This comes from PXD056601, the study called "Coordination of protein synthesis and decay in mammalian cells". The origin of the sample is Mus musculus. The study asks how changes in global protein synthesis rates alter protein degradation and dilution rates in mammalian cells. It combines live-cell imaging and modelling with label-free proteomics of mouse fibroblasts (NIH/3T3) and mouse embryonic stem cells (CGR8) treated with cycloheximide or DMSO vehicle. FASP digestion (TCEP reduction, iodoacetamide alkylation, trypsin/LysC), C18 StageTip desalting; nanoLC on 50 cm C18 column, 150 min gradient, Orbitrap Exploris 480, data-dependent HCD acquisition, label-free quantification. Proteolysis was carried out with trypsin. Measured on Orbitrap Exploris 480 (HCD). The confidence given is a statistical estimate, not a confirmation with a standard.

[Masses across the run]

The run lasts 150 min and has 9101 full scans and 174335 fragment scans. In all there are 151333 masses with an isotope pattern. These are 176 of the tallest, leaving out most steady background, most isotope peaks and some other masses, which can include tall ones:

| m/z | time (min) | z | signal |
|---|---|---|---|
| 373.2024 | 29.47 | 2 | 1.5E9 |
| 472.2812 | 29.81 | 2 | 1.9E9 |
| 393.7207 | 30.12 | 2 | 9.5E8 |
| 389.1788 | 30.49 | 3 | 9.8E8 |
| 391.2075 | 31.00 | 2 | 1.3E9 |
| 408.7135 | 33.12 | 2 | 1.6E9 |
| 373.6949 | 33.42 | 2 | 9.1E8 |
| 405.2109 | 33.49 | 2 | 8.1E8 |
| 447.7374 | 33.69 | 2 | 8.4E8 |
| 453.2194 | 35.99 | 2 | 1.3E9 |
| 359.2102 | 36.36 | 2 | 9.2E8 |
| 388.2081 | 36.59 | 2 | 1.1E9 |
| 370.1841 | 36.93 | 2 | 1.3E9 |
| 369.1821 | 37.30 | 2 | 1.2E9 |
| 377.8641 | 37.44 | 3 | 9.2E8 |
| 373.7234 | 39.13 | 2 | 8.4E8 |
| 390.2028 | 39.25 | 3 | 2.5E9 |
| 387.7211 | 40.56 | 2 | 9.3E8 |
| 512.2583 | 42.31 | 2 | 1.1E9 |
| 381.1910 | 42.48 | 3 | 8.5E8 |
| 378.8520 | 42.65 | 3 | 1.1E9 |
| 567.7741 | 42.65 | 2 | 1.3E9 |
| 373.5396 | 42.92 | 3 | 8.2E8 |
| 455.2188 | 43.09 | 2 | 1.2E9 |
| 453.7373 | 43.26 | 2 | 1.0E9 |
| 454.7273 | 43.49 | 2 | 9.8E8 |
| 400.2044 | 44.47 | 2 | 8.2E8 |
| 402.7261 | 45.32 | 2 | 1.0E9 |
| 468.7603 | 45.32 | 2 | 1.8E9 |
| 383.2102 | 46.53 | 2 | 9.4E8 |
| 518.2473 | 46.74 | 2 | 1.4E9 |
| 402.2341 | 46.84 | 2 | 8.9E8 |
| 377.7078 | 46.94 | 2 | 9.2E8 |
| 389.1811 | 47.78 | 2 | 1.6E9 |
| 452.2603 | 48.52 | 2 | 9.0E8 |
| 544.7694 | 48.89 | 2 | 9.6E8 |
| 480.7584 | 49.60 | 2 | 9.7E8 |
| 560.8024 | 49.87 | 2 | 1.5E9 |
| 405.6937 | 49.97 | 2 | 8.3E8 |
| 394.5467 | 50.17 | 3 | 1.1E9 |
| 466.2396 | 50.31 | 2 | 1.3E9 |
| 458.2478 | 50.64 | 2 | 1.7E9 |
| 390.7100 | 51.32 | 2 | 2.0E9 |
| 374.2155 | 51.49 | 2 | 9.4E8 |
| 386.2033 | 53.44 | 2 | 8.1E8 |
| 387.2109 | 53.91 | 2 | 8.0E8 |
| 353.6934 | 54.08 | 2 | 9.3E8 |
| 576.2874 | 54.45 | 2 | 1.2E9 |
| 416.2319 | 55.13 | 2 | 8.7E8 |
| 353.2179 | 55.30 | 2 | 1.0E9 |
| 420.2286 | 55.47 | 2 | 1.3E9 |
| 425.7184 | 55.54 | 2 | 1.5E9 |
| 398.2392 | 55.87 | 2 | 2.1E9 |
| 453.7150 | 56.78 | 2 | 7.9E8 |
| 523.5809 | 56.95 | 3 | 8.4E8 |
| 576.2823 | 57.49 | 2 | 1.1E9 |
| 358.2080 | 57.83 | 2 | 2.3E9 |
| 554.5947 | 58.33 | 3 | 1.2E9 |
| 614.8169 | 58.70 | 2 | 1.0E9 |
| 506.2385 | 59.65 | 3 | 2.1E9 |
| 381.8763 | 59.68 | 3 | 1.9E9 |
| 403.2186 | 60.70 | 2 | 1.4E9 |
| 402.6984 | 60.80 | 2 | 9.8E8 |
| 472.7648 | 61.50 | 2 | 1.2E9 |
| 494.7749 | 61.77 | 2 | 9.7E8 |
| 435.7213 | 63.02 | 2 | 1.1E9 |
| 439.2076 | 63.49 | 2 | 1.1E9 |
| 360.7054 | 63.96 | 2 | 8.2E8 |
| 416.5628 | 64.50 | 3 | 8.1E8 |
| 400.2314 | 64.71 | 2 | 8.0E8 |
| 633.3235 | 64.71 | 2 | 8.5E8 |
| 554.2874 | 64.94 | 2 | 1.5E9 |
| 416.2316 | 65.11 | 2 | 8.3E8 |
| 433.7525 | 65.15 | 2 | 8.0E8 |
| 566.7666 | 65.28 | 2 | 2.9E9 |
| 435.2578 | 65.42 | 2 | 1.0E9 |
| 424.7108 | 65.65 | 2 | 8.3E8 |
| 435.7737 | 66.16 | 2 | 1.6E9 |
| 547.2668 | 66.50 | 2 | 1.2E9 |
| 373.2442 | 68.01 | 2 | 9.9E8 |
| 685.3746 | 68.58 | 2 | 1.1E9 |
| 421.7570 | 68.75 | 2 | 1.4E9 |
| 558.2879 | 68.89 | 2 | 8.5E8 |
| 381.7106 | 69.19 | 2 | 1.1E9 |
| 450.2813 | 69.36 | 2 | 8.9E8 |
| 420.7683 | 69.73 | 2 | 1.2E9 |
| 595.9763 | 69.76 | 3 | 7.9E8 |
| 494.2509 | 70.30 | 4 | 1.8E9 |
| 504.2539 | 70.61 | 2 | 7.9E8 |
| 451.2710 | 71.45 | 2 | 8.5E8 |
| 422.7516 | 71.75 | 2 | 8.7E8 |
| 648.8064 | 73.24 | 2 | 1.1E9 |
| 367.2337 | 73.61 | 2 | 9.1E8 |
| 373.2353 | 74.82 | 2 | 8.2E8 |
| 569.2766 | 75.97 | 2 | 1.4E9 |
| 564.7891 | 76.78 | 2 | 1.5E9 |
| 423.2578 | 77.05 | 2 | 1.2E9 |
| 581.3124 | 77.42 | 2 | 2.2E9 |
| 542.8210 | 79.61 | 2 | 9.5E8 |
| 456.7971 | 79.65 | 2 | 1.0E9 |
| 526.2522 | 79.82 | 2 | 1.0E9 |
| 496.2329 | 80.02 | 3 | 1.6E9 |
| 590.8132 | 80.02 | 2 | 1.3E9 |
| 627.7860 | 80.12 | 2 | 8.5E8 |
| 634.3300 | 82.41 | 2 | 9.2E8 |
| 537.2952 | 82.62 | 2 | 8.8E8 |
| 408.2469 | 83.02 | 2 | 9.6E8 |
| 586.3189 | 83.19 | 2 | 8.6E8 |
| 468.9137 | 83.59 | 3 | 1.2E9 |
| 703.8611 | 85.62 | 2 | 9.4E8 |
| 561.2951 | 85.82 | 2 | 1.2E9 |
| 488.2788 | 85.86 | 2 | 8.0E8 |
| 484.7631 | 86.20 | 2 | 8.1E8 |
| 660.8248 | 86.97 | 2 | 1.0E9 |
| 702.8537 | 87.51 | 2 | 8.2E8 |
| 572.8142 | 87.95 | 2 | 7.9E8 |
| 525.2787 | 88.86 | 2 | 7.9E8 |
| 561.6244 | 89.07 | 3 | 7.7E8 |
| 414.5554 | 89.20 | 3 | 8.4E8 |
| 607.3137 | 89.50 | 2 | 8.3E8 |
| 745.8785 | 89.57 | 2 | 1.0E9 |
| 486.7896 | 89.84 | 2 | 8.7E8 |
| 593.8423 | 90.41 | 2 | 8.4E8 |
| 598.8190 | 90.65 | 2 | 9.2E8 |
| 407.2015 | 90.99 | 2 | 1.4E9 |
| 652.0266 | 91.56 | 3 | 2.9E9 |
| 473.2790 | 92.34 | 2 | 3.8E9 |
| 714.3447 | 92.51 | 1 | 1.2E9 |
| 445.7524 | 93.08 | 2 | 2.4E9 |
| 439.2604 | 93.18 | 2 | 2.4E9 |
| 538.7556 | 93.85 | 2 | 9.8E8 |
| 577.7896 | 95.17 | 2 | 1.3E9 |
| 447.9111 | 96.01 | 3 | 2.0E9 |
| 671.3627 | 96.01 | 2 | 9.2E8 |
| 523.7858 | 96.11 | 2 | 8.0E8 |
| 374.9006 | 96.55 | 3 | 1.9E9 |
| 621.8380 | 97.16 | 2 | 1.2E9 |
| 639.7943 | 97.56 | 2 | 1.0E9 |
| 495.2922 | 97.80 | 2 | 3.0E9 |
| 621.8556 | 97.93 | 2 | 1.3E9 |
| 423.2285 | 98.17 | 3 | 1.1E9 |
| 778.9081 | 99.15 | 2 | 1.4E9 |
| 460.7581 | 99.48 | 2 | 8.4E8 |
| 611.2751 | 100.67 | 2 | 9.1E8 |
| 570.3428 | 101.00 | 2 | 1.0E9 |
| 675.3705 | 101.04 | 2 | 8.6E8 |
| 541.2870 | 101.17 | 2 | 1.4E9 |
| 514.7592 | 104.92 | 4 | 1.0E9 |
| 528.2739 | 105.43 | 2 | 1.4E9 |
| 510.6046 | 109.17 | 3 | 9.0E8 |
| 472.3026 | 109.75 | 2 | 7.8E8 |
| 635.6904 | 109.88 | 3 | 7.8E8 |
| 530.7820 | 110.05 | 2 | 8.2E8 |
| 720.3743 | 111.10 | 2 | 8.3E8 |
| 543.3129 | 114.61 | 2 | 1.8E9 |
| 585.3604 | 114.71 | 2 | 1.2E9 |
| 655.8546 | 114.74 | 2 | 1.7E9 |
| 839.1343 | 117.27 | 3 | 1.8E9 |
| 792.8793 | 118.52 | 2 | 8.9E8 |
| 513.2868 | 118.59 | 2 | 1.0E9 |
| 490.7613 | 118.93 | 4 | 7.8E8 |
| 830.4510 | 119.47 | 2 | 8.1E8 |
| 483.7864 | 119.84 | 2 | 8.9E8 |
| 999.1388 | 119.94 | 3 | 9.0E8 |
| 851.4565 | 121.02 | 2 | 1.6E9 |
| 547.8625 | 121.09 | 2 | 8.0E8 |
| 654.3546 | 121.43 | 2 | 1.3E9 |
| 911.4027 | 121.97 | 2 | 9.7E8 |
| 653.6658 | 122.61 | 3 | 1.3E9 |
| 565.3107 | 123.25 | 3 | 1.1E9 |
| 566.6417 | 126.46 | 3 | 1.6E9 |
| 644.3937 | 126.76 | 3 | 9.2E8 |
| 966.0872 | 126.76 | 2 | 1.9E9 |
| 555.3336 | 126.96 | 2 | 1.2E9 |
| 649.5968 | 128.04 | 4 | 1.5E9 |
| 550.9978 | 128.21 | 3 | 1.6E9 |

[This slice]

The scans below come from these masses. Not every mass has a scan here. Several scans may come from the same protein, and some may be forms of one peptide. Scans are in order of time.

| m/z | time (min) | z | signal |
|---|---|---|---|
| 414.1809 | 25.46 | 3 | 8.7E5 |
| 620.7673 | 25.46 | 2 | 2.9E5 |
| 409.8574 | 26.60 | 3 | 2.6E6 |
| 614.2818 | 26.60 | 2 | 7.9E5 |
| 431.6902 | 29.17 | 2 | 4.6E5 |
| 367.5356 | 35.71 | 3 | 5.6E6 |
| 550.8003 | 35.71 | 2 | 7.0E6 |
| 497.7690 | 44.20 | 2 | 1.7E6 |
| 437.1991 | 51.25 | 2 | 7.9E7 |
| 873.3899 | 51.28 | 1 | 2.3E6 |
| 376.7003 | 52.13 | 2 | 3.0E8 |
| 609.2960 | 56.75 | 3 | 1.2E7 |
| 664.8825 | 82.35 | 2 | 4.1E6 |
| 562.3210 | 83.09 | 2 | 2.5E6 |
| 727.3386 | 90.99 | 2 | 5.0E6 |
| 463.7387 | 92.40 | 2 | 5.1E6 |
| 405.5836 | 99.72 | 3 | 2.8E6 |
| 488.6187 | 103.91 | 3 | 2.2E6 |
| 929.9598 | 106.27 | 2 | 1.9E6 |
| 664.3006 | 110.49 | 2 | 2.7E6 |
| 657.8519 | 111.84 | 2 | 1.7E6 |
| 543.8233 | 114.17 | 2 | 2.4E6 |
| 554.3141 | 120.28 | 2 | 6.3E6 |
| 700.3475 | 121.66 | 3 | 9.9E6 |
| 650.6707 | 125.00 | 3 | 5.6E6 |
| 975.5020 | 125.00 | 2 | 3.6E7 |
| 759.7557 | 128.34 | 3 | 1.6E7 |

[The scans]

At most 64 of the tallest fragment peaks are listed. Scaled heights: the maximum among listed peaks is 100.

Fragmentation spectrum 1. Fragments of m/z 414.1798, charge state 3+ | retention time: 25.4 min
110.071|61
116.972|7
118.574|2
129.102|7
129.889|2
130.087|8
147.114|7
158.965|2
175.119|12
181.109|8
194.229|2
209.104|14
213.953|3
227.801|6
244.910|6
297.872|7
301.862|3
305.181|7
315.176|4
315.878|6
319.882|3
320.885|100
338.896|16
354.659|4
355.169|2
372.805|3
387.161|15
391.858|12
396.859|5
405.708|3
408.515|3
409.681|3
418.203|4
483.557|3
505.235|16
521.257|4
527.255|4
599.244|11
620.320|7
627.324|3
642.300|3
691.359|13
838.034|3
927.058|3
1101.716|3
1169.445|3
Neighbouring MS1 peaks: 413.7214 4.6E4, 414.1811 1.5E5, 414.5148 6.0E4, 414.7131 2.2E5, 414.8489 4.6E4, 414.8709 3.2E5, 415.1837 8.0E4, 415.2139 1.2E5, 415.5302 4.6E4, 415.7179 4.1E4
Peptide call: DRDPDHSQDR
Estimated probability: 98%
Peak annotations: 110.071 -> imm. H, 175.119 -> y(1), 387.161 -> b(3), 418.203 -> y(3), 505.235 -> y(4), 599.244 -> b(5), 642.300 -> y(5)
Probable second peptide in the scan: HAVSEGTK (2+, m/z 414.71): 147.114 -> y(1), 209.104 -> b(2), 305.181 -> y(3), 521.257 -> y(5), 620.320 -> y(6), 691.359 -> y(7)

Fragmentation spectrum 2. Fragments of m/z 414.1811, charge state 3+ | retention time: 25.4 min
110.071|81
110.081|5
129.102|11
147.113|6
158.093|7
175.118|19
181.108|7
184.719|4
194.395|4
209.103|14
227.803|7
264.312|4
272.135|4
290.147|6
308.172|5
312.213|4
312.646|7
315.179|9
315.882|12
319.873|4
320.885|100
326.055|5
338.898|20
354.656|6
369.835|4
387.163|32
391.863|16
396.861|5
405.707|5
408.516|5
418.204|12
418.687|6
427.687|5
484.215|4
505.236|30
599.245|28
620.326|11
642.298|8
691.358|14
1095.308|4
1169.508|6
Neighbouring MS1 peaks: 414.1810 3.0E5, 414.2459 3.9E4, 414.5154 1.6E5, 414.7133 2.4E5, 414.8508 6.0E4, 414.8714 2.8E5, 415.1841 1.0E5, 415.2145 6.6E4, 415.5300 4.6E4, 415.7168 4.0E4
Same precursor as scan 1 and at about the same time. Recurring here: scan 1's b(3), b(5), y(1), y(3), y(4) and y(5).
Peptide call: DRDPDHSQDR
Estimated probability: 99%
Peak annotations: 110.071 -> imm. H, 158.093 -> y(1)-17, 175.118 -> y(1), 272.135 -> b(2), 290.147 -> y(2), 312.646 -> y(5)-18^2, 387.163 -> b(3), 418.204 -> y(3), 418.687 -> y(7)-18^2, 427.687 -> y(7)^2, 484.215 -> b(4), 505.236 -> y(4), 599.245 -> b(5), 642.298 -> y(5)

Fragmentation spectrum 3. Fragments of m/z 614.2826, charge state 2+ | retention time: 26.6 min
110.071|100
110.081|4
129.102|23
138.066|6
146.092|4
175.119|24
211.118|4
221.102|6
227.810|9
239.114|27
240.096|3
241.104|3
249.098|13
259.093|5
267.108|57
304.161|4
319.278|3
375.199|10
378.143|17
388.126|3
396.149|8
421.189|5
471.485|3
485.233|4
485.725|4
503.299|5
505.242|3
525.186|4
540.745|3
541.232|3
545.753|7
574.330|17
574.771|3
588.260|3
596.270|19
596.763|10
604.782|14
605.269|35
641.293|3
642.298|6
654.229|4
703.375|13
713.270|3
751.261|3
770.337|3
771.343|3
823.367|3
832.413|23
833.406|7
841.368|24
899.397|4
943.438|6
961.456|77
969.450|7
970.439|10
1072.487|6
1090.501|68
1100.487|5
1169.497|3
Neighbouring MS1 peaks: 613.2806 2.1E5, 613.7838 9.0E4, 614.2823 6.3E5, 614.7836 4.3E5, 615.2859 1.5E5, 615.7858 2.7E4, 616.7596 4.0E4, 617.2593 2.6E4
Peptide call: HEEEEAKAER
Estimated probability: 99%
Peak annotations: 110.071 -> imm. H, 175.119 -> y(1), 239.114 -> a(2), 249.098 -> b(2)-18, 259.093 -> EE internal, 267.108 -> b(2), 304.161 -> y(2), 375.199 -> y(3), 378.143 -> b(3)-18, 396.149 -> b(3), 545.753 -> y(9)^2, 574.330 -> y(5), 654.229 -> b(5), 703.375 -> y(6), 832.413 -> y(7), 943.438 -> y(8)-18, 961.456 -> y(8), 1072.487 -> y(9)-18, 1090.501 -> y(9)

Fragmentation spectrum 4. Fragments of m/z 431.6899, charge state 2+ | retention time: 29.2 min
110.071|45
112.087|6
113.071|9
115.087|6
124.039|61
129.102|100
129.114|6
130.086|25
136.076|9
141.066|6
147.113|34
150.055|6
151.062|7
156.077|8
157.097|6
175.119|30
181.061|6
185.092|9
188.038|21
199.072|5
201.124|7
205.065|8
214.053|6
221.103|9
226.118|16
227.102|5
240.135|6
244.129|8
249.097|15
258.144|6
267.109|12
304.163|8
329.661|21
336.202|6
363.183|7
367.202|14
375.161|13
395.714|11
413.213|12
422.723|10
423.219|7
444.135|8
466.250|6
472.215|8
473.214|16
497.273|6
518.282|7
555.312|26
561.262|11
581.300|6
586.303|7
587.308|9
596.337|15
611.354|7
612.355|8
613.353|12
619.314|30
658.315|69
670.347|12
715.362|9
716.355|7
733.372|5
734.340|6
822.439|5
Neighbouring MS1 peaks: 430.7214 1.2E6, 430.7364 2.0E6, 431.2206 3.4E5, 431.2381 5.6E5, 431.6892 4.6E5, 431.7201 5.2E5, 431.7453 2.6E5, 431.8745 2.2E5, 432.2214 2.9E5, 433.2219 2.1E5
Peptide call: GM[Oxidation]PQEER
Estimated probability: 50%
Peak annotations: 112.087 -> imm. R-17, 129.114 -> imm. R, 141.066 -> b(2)-64, 175.119 -> y(1), 205.065 -> b(2), 304.163 -> y(2), 329.661 -> y(5)^2, 561.262 -> y(4), 658.315 -> y(5)

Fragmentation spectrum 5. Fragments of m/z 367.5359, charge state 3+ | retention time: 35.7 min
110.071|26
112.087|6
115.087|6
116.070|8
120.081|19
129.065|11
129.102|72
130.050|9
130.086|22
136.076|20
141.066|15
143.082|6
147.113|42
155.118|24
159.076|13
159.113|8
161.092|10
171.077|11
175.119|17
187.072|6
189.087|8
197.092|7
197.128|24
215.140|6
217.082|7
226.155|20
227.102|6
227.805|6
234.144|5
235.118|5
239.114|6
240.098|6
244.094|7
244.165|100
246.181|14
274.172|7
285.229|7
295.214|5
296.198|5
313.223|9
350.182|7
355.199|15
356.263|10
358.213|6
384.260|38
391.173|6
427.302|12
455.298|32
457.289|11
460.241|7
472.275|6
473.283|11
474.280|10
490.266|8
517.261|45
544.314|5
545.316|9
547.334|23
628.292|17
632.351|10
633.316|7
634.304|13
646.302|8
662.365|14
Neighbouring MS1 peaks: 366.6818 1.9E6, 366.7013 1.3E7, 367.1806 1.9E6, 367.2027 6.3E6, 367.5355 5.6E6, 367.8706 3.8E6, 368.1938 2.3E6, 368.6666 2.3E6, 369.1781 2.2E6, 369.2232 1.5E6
Peptide call: KLAAAEGSEPK
Estimated probability: 99%
Peak annotations: 129.102 -> y(1)-18, 130.086 -> y(1)-17, 147.113 -> y(1), 226.155 -> y(2)-18, 244.165 -> y(2), 285.229 -> a(3), 295.214 -> b(3)-18, 296.198 -> b(3)-17, 313.223 -> b(3), 355.199 -> y(3)-18, 356.263 -> a(4), 384.260 -> b(4), 427.302 -> a(5), 455.298 -> b(5), 460.241 -> y(4), 517.261 -> y(5), 628.292 -> y(6)-18, 646.302 -> y(6)

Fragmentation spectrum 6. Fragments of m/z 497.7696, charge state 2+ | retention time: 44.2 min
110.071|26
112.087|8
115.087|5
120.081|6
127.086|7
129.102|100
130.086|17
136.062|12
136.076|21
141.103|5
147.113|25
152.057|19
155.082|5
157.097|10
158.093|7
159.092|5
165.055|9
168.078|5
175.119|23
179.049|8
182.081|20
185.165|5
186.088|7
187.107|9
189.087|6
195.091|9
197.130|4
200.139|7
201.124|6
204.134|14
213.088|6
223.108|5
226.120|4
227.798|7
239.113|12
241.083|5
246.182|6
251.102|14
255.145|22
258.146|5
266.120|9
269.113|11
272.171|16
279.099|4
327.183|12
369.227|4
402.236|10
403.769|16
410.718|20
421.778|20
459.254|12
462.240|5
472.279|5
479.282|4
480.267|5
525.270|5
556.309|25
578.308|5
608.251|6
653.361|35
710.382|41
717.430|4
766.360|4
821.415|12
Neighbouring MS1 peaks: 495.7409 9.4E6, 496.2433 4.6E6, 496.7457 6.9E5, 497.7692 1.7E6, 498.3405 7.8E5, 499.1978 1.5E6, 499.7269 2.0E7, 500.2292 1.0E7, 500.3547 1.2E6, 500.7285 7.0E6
Peptide call: GVQGPPGPTGK
Estimated probability: 99%
Peak annotations: 127.086 -> GP-28 internal, 129.102 -> a(2), 130.086 -> y(1)-17, 147.113 -> y(1), 155.082 -> GP internal, 157.097 -> b(2), 158.093 -> QG-28 internal, 186.088 -> QG internal, 187.107 -> y(2)-17, 204.134 -> y(2), 327.183 -> y(7)^2, 402.236 -> y(4), 410.718 -> y(9)-18^2, 459.254 -> y(5), 556.309 -> y(6), 653.361 -> y(7), 710.382 -> y(8), 821.415 -> y(9)-17

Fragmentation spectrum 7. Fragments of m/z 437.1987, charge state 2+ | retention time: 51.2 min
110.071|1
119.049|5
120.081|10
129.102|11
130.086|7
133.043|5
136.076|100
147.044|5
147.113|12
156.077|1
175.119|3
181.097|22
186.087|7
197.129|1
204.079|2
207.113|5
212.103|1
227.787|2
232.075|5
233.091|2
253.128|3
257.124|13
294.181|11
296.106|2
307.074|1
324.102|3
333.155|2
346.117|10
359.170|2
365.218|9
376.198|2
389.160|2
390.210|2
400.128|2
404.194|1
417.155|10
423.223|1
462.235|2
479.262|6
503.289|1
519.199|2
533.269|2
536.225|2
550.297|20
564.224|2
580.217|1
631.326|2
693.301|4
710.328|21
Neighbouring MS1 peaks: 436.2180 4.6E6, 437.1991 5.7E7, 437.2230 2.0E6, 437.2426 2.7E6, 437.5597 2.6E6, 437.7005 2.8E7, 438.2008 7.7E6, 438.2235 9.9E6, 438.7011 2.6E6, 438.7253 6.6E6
Peptide call: YC[Carbamidomethyl]ANAFK
Estimated probability: 99%
Peak annotations: 120.081 -> imm. F, 129.102 -> y(1)-18, 130.086 -> y(1)-17, 133.043 -> imm. C(cam), 136.076 -> imm. Y, 147.113 -> y(1), 186.087 -> AN internal, 204.079 -> C[Carbamidomethyl]A-28 internal, 232.075 -> C[Carbamidomethyl]A internal, 257.124 -> ANA internal, 294.181 -> y(2), 296.106 -> a(2), 324.102 -> b(2), 333.155 -> NAF internal, 346.117 -> C[Carbamidomethyl]AN internal, 365.218 -> y(3), 404.194 -> ANAF internal, 417.155 -> C[Carbamidomethyl]ANA internal, 462.235 -> y(4)-17, 479.262 -> y(4), 533.269 -> y(5)-17, 550.297 -> y(5), 580.217 -> b(5), 693.301 -> y(6)-17, 710.328 -> y(6)

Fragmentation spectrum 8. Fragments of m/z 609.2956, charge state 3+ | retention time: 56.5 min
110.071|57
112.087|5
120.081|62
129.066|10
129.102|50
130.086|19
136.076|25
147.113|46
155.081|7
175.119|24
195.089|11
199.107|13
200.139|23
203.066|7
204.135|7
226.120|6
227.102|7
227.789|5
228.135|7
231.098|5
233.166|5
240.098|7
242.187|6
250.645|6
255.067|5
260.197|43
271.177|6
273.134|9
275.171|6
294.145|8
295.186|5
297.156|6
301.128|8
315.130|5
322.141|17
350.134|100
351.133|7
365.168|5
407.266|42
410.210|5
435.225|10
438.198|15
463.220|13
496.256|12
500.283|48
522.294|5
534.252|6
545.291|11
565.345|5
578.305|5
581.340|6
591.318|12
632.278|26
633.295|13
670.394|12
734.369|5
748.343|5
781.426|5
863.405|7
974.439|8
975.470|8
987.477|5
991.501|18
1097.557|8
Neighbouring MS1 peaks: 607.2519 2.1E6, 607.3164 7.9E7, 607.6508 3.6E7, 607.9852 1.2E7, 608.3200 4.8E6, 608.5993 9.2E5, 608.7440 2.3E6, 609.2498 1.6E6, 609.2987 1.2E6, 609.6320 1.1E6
Peptide call: GHP[Oxidation]GPP[Oxidation]GPP[Oxidation]GEQGLPGAAGK
Estimated probability: 35%
Peak annotations: 110.071 -> imm. H, 129.102 -> y(1)-18, 130.086 -> y(1)-17, 147.113 -> y(1), 195.089 -> b(2), 204.135 -> y(2), 226.120 -> PGA internal, 250.645 -> y(6)^2, 275.171 -> y(3), 297.156 -> PGAA internal, 315.130 -> GEQ internal, 365.168 -> b(8)^2, 438.198 -> P[Oxidation]GPP[Oxidation]G internal, 500.283 -> y(6), 632.278 -> b(7), 670.394 -> y(8), 781.426 -> y(9)-17, 1097.557 -> y(12)

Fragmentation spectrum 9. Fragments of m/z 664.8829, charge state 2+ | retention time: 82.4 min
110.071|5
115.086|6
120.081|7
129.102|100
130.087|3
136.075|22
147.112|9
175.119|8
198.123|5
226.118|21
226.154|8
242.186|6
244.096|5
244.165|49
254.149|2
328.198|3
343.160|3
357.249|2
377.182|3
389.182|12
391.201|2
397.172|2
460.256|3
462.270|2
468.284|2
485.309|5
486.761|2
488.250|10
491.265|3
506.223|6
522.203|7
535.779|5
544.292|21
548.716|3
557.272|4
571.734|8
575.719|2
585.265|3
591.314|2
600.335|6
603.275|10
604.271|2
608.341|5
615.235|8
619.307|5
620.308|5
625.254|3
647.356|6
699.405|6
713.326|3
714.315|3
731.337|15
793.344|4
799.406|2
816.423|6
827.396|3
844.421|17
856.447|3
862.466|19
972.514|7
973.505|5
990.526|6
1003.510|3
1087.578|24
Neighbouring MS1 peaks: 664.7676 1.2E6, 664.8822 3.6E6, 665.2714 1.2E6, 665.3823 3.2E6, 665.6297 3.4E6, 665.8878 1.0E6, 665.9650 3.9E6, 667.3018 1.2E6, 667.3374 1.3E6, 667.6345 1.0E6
Peptide call: IKPQYVDQIPK
Estimated probability: 99%
Peak annotations: 129.102 -> y(1)-18, 130.087 -> y(1)-17, 136.075 -> imm. Y, 147.112 -> y(1), 226.154 -> y(2)-18, 242.186 -> b(2), 244.165 -> y(2), 343.160 -> VDQ internal, 357.249 -> y(3), 389.182 -> PQY internal, 468.284 -> y(4)-17, 485.309 -> y(4), 486.761 -> b(8)^2, 488.250 -> PQYV internal, 506.223 -> QYVD internal, 535.779 -> y(9)-17^2, 544.292 -> y(9)^2, 600.335 -> y(5), 603.275 -> PQYVD internal, 608.341 -> y(10)^2, 699.405 -> y(6), 731.337 -> PQYVDQ internal, 862.466 -> y(7), 972.514 -> b(8), 973.505 -> y(8)-17, 990.526 -> y(8), 1087.578 -> y(9)

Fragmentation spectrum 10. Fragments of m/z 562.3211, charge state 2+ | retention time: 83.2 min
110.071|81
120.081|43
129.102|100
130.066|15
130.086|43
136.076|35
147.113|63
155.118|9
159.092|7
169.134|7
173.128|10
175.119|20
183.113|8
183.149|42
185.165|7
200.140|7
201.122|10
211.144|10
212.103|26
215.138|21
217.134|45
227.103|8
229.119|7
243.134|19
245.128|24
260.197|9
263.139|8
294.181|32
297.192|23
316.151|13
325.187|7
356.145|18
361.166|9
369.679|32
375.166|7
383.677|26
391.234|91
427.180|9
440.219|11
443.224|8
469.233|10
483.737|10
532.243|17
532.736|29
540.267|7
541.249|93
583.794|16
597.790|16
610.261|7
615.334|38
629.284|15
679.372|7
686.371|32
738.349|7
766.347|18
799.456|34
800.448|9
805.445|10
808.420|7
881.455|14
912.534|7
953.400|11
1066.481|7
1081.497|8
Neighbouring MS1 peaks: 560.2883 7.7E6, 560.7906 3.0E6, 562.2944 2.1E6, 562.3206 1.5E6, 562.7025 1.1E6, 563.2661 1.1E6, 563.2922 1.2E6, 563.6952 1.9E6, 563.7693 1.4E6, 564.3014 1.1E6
Peptide call: GGPILAPEEIK
Estimated probability: 99%
Peak annotations: 129.102 -> y(1)-18, 130.086 -> y(1)-17, 147.113 -> y(1), 212.103 -> b(3), 260.197 -> y(2), 297.192 -> a(4), 325.187 -> b(4), 356.145 -> PEE internal, 427.180 -> APEE internal, 469.233 -> PEEI internal, 615.334 -> y(5), 686.371 -> y(6), 799.456 -> y(7), 912.534 -> y(8)
Probable second peptide in the scan: KAQDEGHLSDIVPFK (3+, m/z 561.96): 200.140 -> b(2), 294.181 -> y(2), 391.234 -> y(3), 443.224 -> b(4), 629.284 -> b(6), 766.347 -> b(7), 805.445 -> y(7), 1081.497 -> b(10)

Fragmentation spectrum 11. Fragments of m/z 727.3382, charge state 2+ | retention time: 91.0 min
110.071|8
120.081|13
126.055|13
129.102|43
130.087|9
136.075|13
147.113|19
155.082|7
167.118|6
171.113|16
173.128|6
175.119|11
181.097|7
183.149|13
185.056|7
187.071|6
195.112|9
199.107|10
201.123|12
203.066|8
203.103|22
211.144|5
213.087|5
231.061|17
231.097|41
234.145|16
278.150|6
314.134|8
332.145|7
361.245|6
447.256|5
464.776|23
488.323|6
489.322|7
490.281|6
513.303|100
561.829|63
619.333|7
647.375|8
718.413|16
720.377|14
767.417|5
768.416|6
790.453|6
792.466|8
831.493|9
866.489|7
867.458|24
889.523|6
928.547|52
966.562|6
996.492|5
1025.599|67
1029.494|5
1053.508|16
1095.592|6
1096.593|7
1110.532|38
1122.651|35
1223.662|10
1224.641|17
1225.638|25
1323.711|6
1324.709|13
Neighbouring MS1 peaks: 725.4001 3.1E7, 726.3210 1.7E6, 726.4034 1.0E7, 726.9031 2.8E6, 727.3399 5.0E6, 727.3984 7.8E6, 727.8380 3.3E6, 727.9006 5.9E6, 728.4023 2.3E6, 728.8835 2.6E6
Peptide call: DDLGGEFTEETIK
Estimated probability: 99%
Peak annotations: 120.081 -> imm. F, 129.102 -> y(1)-18, 130.087 -> y(1)-17, 147.113 -> y(1), 203.066 -> a(2), 231.061 -> b(2), 361.245 -> y(3), 490.281 -> y(4), 619.333 -> y(5), 720.377 -> y(6), 996.492 -> y(8), 1053.508 -> y(9), 1110.532 -> y(10)
Probable second peptide in the scan: TETPPPLASLNVSK (2+, m/z 727.40): 231.097 -> b(2), 234.145 -> y(2), 332.145 -> b(3), 447.256 -> y(4), 647.375 -> y(6), 718.413 -> y(7), 831.493 -> y(8), 928.547 -> y(9), 1025.599 -> y(10), 1122.651 -> y(11)

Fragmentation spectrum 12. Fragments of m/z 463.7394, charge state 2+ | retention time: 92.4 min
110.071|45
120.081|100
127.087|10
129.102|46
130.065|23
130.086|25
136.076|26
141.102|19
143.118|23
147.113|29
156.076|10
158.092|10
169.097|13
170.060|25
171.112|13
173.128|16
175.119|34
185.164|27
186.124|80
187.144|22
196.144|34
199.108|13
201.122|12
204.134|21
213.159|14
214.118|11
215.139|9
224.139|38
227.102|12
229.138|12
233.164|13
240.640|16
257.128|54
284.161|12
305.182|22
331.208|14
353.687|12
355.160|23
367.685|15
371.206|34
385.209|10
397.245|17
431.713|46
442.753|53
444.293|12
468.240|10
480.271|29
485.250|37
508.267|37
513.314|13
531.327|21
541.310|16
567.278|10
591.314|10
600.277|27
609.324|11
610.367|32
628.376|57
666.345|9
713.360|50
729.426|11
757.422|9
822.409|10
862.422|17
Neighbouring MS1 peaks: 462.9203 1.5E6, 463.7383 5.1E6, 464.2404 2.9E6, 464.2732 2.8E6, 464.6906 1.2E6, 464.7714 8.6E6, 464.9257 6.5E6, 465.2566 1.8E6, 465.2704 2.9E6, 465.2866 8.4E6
Peptide call: NVLDFYR
Estimated probability: 90%
Peak annotations: 120.081 -> imm. F, 136.076 -> imm. Y, 158.092 -> y(1)-17, 175.119 -> y(1), 186.124 -> a(2), 214.118 -> b(2), 485.250 -> y(3), 600.277 -> y(4), 713.360 -> y(5)

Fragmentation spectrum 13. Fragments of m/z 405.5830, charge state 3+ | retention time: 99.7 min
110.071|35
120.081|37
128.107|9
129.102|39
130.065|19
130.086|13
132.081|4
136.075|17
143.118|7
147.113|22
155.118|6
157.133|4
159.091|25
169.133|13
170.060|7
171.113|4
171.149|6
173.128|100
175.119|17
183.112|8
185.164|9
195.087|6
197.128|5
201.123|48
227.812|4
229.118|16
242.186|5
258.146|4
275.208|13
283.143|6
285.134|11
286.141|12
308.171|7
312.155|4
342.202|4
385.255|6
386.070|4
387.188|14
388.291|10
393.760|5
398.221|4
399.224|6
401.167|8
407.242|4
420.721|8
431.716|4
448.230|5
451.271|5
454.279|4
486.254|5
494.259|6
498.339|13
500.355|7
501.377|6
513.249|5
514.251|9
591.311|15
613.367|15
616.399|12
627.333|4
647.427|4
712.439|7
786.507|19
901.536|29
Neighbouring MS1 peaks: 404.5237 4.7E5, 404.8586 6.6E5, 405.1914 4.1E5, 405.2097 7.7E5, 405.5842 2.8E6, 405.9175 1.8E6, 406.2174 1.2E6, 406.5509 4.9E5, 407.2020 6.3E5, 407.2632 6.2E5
Peptide call: TVIDGLDLLKK
Estimated probability: 99%
Peak annotations: 129.102 -> y(1)-18, 130.086 -> y(1)-17, 147.113 -> y(1), 173.128 -> a(2), 183.112 -> b(2)-18, 201.123 -> b(2), 275.208 -> y(2), 286.141 -> IDG internal, 342.202 -> LDL internal, 388.291 -> y(3), 393.760 -> y(7)^2, 399.224 -> IDGL internal, 401.167 -> DGLD internal, 451.271 -> y(8)^2, 486.254 -> b(5), 501.377 -> y(4), 616.399 -> y(5), 786.507 -> y(7), 901.536 -> y(8)

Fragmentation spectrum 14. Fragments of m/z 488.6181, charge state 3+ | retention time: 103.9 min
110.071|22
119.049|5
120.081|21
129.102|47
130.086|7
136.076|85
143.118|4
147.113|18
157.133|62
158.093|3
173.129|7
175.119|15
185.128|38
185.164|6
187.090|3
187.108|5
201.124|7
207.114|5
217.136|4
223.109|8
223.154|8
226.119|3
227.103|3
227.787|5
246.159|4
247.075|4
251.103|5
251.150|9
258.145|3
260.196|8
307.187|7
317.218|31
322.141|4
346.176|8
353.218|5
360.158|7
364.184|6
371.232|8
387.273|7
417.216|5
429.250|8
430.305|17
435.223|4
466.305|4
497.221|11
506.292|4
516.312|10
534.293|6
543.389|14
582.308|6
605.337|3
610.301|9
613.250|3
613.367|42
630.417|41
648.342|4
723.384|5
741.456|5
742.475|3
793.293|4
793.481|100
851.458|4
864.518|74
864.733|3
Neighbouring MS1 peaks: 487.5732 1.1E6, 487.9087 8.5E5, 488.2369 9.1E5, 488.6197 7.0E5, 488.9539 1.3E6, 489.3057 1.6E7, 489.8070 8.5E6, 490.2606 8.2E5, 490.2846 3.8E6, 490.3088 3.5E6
Peptide call: HLMDLLKPELVR
Estimated probability: 99%
Peak annotations: 110.071 -> imm. H, 158.093 -> y(1)-17, 175.119 -> y(1), 223.154 -> a(2), 251.150 -> b(2), 307.187 -> y(5)^2, 364.184 -> b(3)-18, 371.232 -> y(6)^2, 387.273 -> y(3), 497.221 -> b(4), 516.312 -> y(4), 582.308 -> a(5), 610.301 -> b(5), 613.367 -> y(5), 723.384 -> b(6), 741.456 -> y(6)

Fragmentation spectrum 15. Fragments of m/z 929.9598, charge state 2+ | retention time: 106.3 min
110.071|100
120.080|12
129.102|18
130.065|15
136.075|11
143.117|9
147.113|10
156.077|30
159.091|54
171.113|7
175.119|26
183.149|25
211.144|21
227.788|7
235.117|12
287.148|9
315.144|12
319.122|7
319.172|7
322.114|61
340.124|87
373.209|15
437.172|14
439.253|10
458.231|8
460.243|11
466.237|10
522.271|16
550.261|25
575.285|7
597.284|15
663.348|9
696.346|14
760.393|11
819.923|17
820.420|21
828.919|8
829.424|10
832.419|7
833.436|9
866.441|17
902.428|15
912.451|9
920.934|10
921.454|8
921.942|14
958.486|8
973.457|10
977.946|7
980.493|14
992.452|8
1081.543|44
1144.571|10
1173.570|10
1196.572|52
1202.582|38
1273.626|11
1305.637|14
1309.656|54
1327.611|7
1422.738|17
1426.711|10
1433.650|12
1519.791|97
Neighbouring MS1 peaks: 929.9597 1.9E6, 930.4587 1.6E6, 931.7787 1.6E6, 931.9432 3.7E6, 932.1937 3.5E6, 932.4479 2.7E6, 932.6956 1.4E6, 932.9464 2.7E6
Peptide call: SDHPIIDTNGIVMFGSR
Estimated probability: 99%
Peak annotations: 110.071 -> imm. H, 120.080 -> imm. F, 143.117 -> GI-28 internal, 171.113 -> GI internal, 175.119 -> y(1), 183.149 -> PI-28 internal, 211.144 -> PI internal, 235.117 -> HP internal, 319.172 -> y(3), 322.114 -> b(3)-18, 340.124 -> b(3), 437.172 -> b(4), 439.253 -> PIID internal, 466.237 -> y(4), 550.261 -> b(5), 597.284 -> y(5), 663.348 -> b(6), 696.346 -> y(6), 760.393 -> y(14)^2, 819.923 -> y(15)-18^2, 820.420 -> y(15)-17^2, 828.919 -> y(15)^2, 829.424 -> y(15)^2+i, 866.441 -> y(8), 921.454 -> p-17^2, 980.493 -> y(9), 1081.543 -> y(10), 1196.572 -> y(11), 1309.656 -> y(12), 1422.738 -> y(13), 1519.791 -> y(14)

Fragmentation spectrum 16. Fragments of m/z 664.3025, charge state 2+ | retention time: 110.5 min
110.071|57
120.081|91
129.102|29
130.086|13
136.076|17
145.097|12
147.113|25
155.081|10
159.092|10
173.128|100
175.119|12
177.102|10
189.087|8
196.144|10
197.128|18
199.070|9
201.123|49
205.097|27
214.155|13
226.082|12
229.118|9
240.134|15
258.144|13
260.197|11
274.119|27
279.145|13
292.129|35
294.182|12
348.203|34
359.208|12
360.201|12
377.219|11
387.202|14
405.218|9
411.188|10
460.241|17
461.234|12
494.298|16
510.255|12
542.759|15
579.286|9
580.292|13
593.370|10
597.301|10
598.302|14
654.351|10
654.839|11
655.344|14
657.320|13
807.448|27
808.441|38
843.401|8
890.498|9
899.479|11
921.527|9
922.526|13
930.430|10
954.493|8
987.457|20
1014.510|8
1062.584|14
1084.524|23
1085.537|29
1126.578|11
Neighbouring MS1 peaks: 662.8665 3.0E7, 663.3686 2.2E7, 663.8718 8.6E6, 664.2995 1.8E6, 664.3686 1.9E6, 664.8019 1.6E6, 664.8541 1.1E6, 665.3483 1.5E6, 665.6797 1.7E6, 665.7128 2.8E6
Peptide call: ENPGSWFSEFK
Estimated probability: 99%
Peak annotations: 120.081 -> imm. F, 129.102 -> y(1)-18, 130.086 -> y(1)-17, 147.113 -> y(1), 159.092 -> imm. W, 226.082 -> b(2)-18, 294.182 -> y(2), 405.218 -> y(3)-18, 510.255 -> y(4), 542.759 -> y(9)^2, 657.320 -> y(5), 843.401 -> y(6), 930.430 -> y(7), 987.457 -> y(8), 1084.524 -> y(9), 1085.537 -> y(9)+i

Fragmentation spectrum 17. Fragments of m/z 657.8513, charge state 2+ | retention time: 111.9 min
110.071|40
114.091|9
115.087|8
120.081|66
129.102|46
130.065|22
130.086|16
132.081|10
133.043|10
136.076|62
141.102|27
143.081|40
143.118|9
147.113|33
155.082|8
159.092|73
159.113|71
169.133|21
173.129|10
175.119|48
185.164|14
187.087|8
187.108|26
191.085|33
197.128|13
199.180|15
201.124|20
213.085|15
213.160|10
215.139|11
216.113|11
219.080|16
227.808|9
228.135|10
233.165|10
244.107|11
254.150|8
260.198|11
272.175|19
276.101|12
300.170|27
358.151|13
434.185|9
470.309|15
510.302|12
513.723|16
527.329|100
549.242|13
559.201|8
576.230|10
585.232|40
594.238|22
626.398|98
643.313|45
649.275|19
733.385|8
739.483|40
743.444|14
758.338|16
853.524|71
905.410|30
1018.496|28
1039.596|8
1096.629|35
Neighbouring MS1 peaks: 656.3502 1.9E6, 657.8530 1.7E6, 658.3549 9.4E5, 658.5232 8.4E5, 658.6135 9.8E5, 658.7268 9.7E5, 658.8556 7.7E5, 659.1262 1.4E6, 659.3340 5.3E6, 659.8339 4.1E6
Peptide call: SMGWNLVGPVVR
Estimated probability: 99%
Peak annotations: 159.092 -> imm. W, 175.119 -> y(1), 191.085 -> a(2), 219.080 -> b(2), 254.150 -> VGP internal, 276.101 -> b(3), 358.151 -> GWN internal, 470.309 -> y(4), 510.302 -> y(5)-17, 527.329 -> y(5), 559.201 -> b(5)-17, 626.398 -> y(6), 739.483 -> y(7), 853.524 -> y(8), 1039.596 -> y(9), 1096.629 -> y(10)

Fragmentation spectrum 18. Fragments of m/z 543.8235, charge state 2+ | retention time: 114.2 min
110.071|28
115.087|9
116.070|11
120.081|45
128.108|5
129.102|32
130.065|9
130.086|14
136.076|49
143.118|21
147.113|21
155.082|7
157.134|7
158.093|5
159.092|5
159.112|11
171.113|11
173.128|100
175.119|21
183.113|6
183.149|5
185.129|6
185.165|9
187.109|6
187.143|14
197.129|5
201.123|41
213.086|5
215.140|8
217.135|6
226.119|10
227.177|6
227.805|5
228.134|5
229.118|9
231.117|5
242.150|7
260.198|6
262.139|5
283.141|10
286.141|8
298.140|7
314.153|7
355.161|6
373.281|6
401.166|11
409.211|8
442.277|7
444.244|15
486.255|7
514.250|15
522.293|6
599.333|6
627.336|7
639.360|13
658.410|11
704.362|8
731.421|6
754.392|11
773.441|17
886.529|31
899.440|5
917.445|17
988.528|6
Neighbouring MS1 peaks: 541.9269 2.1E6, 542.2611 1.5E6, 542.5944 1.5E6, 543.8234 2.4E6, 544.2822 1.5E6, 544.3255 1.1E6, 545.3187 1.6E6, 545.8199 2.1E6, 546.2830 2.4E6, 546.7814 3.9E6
Compared with scan 13, the neutral mass is about 128.09 Da lighter. Recurring here: that scan's b(2), b(5) and y(1). Shifted by that mass: that scan's y(3) to 260.198 (y(2) here), y(4) to 373.281 (y(3) here), y(7) to 658.410 (y(6) here), y(8) to 773.441 (y(7) here).
Peptide call: TVIDGLDLLK
Estimated probability: 99%
Peak annotations: 129.102 -> y(1)-18, 130.086 -> y(1)-17, 147.113 -> y(1), 173.128 -> a(2), 183.113 -> b(2)-18, 201.123 -> b(2), 260.198 -> y(2), 286.141 -> IDG internal, 373.281 -> y(3), 401.166 -> DGLD internal, 486.255 -> b(5), 599.333 -> b(6), 658.410 -> y(6), 773.441 -> y(7), 886.529 -> y(8)

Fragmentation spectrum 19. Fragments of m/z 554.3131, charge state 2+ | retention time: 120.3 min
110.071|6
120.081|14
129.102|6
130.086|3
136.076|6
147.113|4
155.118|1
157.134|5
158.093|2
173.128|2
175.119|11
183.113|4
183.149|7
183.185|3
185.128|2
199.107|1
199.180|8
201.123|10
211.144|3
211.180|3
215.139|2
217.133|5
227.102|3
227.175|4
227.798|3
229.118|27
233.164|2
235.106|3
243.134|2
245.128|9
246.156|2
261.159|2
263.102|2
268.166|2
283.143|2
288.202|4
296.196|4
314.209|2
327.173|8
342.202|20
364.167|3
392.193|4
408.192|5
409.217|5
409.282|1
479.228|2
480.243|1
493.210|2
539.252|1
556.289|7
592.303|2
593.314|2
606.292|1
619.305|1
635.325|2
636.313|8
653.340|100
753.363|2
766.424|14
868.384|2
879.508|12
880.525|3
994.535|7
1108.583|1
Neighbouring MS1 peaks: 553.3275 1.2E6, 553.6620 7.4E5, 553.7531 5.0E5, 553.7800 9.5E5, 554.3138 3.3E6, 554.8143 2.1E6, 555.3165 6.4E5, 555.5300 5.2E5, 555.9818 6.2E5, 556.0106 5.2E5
Peptide call: LDLLPFYAR
Estimated probability: 99%
Peak annotations: 120.081 -> imm. F, 136.076 -> imm. Y, 158.093 -> y(1)-17, 175.119 -> y(1), 183.149 -> LP-28 internal, 199.180 -> LL-28 internal, 201.123 -> a(2), 211.144 -> LP internal, 217.133 -> PF-28 internal, 227.175 -> LL internal, 229.118 -> b(2), 235.106 -> YA internal, 245.128 -> PF internal, 246.156 -> y(2), 314.209 -> a(3), 327.173 -> y(5)^2, 342.202 -> b(3), 392.193 -> y(3)-17, 408.192 -> PFY internal, 409.217 -> y(3), 479.228 -> PFYA internal, 556.289 -> y(4), 636.313 -> y(5)-17, 653.340 -> y(5), 766.424 -> y(6), 879.508 -> y(7), 994.535 -> y(8)

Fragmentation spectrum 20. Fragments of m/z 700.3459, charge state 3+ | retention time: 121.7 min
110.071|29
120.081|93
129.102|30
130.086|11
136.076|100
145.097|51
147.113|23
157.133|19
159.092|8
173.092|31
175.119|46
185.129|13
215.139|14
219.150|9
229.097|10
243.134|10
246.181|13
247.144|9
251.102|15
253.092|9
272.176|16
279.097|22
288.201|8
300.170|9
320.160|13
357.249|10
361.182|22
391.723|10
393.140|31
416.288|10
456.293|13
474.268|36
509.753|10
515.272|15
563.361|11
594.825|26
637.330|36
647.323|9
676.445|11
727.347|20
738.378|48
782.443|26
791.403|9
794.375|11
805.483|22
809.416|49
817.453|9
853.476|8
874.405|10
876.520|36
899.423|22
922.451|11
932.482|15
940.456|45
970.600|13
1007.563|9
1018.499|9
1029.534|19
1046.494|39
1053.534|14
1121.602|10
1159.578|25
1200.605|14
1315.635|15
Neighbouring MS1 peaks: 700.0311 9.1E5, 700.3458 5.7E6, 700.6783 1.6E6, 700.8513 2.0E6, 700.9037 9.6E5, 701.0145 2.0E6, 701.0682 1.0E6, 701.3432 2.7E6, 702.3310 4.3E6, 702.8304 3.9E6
Peptide call: TAFVVEHDFIMATYLADR
Estimated probability: 99%
Peak annotations: 110.071 -> imm. H, 120.081 -> imm. F, 136.076 -> imm. Y, 145.097 -> a(2), 157.133 -> LA-28 internal, 173.092 -> b(2), 175.119 -> y(1), 185.129 -> LA internal, 219.150 -> FV-28 internal, 247.144 -> FV internal, 253.092 -> HD internal, 320.160 -> b(3), 361.182 -> y(3), 474.268 -> y(4), 637.330 -> y(5), 738.378 -> y(6), 791.403 -> y(7)-18, 809.416 -> y(7), 899.423 -> b(8), 922.451 -> y(8)-18, 940.456 -> y(8), 1018.499 -> a(9), 1046.494 -> b(9), 1053.534 -> y(9), 1159.578 -> b(10), 1200.605 -> y(10), 1315.635 -> y(11)

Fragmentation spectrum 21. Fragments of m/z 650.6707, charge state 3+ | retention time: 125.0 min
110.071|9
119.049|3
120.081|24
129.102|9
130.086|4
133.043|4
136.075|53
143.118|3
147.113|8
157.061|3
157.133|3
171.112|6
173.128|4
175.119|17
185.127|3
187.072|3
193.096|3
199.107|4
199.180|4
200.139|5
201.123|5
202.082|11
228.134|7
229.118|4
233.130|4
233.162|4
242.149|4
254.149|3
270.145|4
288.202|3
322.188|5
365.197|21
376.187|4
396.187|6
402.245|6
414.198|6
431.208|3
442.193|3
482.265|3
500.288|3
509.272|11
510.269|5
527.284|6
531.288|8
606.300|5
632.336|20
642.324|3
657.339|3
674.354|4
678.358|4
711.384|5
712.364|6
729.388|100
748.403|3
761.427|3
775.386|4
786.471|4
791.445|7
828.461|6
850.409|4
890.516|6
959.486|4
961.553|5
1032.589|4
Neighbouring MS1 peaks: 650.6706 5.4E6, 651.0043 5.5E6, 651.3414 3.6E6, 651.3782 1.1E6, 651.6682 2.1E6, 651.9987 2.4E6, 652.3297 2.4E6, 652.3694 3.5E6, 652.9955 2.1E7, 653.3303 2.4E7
Peptide call: EGINIFLDGYVPTENLR
Estimated probability: 99%
Peak annotations: 120.081 -> imm. F, 136.075 -> imm. Y, 143.118 -> GI-28 internal, 171.112 -> GI internal, 175.119 -> y(1), 187.072 -> b(2), 199.107 -> PT internal, 200.139 -> IN-28 internal, 201.123 -> LD-28 internal, 228.134 -> IN internal, 229.118 -> LD internal, 288.202 -> y(2), 365.197 -> y(6)^2, 376.187 -> FLD internal, 396.187 -> b(4)-18, 402.245 -> y(3), 414.198 -> b(4), 442.193 -> PTEN internal, 509.272 -> b(5)-18, 527.284 -> b(5), 531.288 -> y(4), 632.336 -> y(5), 674.354 -> b(6), 711.384 -> y(6)-18, 712.364 -> y(12)^2, 729.388 -> y(6), 828.461 -> y(7), 959.486 -> b(9)

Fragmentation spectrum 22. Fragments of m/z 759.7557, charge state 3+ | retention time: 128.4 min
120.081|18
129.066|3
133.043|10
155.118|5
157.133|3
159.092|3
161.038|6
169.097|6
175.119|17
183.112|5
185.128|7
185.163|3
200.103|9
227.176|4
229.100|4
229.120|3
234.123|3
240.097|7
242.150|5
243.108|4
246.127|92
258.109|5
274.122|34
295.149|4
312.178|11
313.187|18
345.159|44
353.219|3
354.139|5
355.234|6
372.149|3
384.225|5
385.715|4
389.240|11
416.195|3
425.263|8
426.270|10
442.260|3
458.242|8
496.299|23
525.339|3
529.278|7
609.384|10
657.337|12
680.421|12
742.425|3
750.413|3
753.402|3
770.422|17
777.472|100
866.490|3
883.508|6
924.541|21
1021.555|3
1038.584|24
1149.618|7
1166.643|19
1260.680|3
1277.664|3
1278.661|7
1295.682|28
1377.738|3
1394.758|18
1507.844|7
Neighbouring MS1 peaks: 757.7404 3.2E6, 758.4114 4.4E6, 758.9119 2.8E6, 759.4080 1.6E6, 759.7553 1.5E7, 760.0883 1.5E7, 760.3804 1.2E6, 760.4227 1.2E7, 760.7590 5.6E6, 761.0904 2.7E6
Peptide call: C[Carbamidomethyl]IALAQLLVEQNFPAIAIHR
Estimated probability: 99%
Peak annotations: 120.081 -> imm. F, 133.043 -> a(1), 157.133 -> IA-28 internal, 169.097 -> PA internal, 175.119 -> y(1), 185.128 -> IA internal, 200.103 -> AQ internal, 227.176 -> LL internal, 229.120 -> VE internal, 240.097 -> EQ-18 internal, 242.150 -> QL internal, 243.108 -> QN internal, 246.127 -> a(2), 258.109 -> EQ internal, 274.122 -> b(2), 295.149 -> y(2)-17, 312.178 -> y(2), 313.187 -> LAQ internal, 345.159 -> b(3), 353.219 -> PAIA internal, 354.139 -> EQN-18 internal, 355.234 -> QLL internal, 372.149 -> EQN internal, 384.225 -> ALAQ internal, 389.240 -> y(7)^2, 425.263 -> y(3), 426.270 -> LAQL internal, 458.242 -> b(4), 496.299 -> y(4), 529.278 -> b(5), 609.384 -> y(5), 657.337 -> b(6), 680.421 -> y(6), 742.425 -> a(7), 753.402 -> b(7)-17, 770.422 -> b(7), 777.472 -> y(7), 883.508 -> b(8), 924.541 -> y(8), 1021.555 -> y(9)-17, 1038.584 -> y(9), 1149.618 -> y(10)-17, 1166.643 -> y(10), 1277.664 -> y(11)-18, 1278.661 -> y(11)-17, 1295.682 -> y(11), 1377.738 -> y(12)-17, 1394.758 -> y(12), 1507.844 -> y(13)

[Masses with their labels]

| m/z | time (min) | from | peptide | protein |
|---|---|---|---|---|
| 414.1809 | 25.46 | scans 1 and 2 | DRDPDHSQDR | Cdc42ep1 |
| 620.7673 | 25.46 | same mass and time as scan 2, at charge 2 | DRDPDHSQDR | Cdc42ep1 |
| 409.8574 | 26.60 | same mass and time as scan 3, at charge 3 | HEEEEAKAER | Psma4 |
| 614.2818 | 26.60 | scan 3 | HEEEEAKAER | Psma4 |
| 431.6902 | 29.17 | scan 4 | GM[Oxidation]PQEER (only a guess) | Ddx39b, if the peptide is right |
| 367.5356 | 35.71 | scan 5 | KLAAAEGSEPK | Ppp1r2 |
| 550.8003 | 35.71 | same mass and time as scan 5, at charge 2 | KLAAAEGSEPK | Ppp1r2 |
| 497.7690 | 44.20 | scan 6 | GVQGPPGPTGK | Col5a1 (or a close relative) |
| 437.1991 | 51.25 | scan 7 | YC[Carbamidomethyl]ANAFK | Abce1 |
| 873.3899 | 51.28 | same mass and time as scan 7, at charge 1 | YC[Carbamidomethyl]ANAFK | Abce1 |
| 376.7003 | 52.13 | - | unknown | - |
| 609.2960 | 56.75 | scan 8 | GHP[Oxidation]GPP[Oxidation]GPP[Oxidation]GEQGLPGAAGK (only a guess) | Col5a1 (or a close relative), if the peptide is right |
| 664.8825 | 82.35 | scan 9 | IKPQYVDQIPK | Abce1 |
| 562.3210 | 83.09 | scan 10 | GGPILAPEEIK | Ect2 |
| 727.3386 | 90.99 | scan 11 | DDLGGEFTEETIK | Col5a1 |
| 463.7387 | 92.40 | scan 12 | NVLDFYR | Smg5 |
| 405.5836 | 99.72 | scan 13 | TVIDGLDLLKK | Smg5 |
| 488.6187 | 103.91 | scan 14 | HLMDLLKPELVR | Tubgcp3 |
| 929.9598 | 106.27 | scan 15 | SDHPIIDTNGIVMFGSR | Col5a1 |
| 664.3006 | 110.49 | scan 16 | ENPGSWFSEFK | Col5a1 |
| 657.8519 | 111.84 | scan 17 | SMGWNLVGPVVR | Glmn |
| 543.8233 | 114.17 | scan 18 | TVIDGLDLLK | Smg5 |
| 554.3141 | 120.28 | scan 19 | LDLLPFYAR | Upf2 |
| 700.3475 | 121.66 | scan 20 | TAFVVEHDFIMATYLADR | Abce1 |
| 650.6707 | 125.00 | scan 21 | EGINIFLDGYVPTENLR | Abce1 |
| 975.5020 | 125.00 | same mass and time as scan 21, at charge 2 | EGINIFLDGYVPTENLR | Abce1 |
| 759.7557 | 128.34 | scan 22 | C[Carbamidomethyl]IALAQLLVEQNFPAIAIHR | Ddx39b |

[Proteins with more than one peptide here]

- Scans 6, 11, 15 and 16: 4 peptides of Collagen alpha-1(V) chain (Col5a1, O88207). These scans cover residues 194-210, 394-406, 595-605 and 1698-1708 of its 1838 residues. 1 of the peptides could also come from a close relative. Scan 8 may belong here too.
- Scans 7, 9, 20 and 21: 4 peptides of ATP-binding cassette sub-family E member 1 (Abce1, P61222). These scans cover residues 87-93, 168-178, 307-323 and 514-531 of its 599 residues.
- Scans 12, 13 and 18: 3 peptides of Nonsense-mediated mRNA decay factor SMG5 (Smg5, Q6ZPY2). These scans cover residues 888-898 and 1005-1011 of its 1017 residues.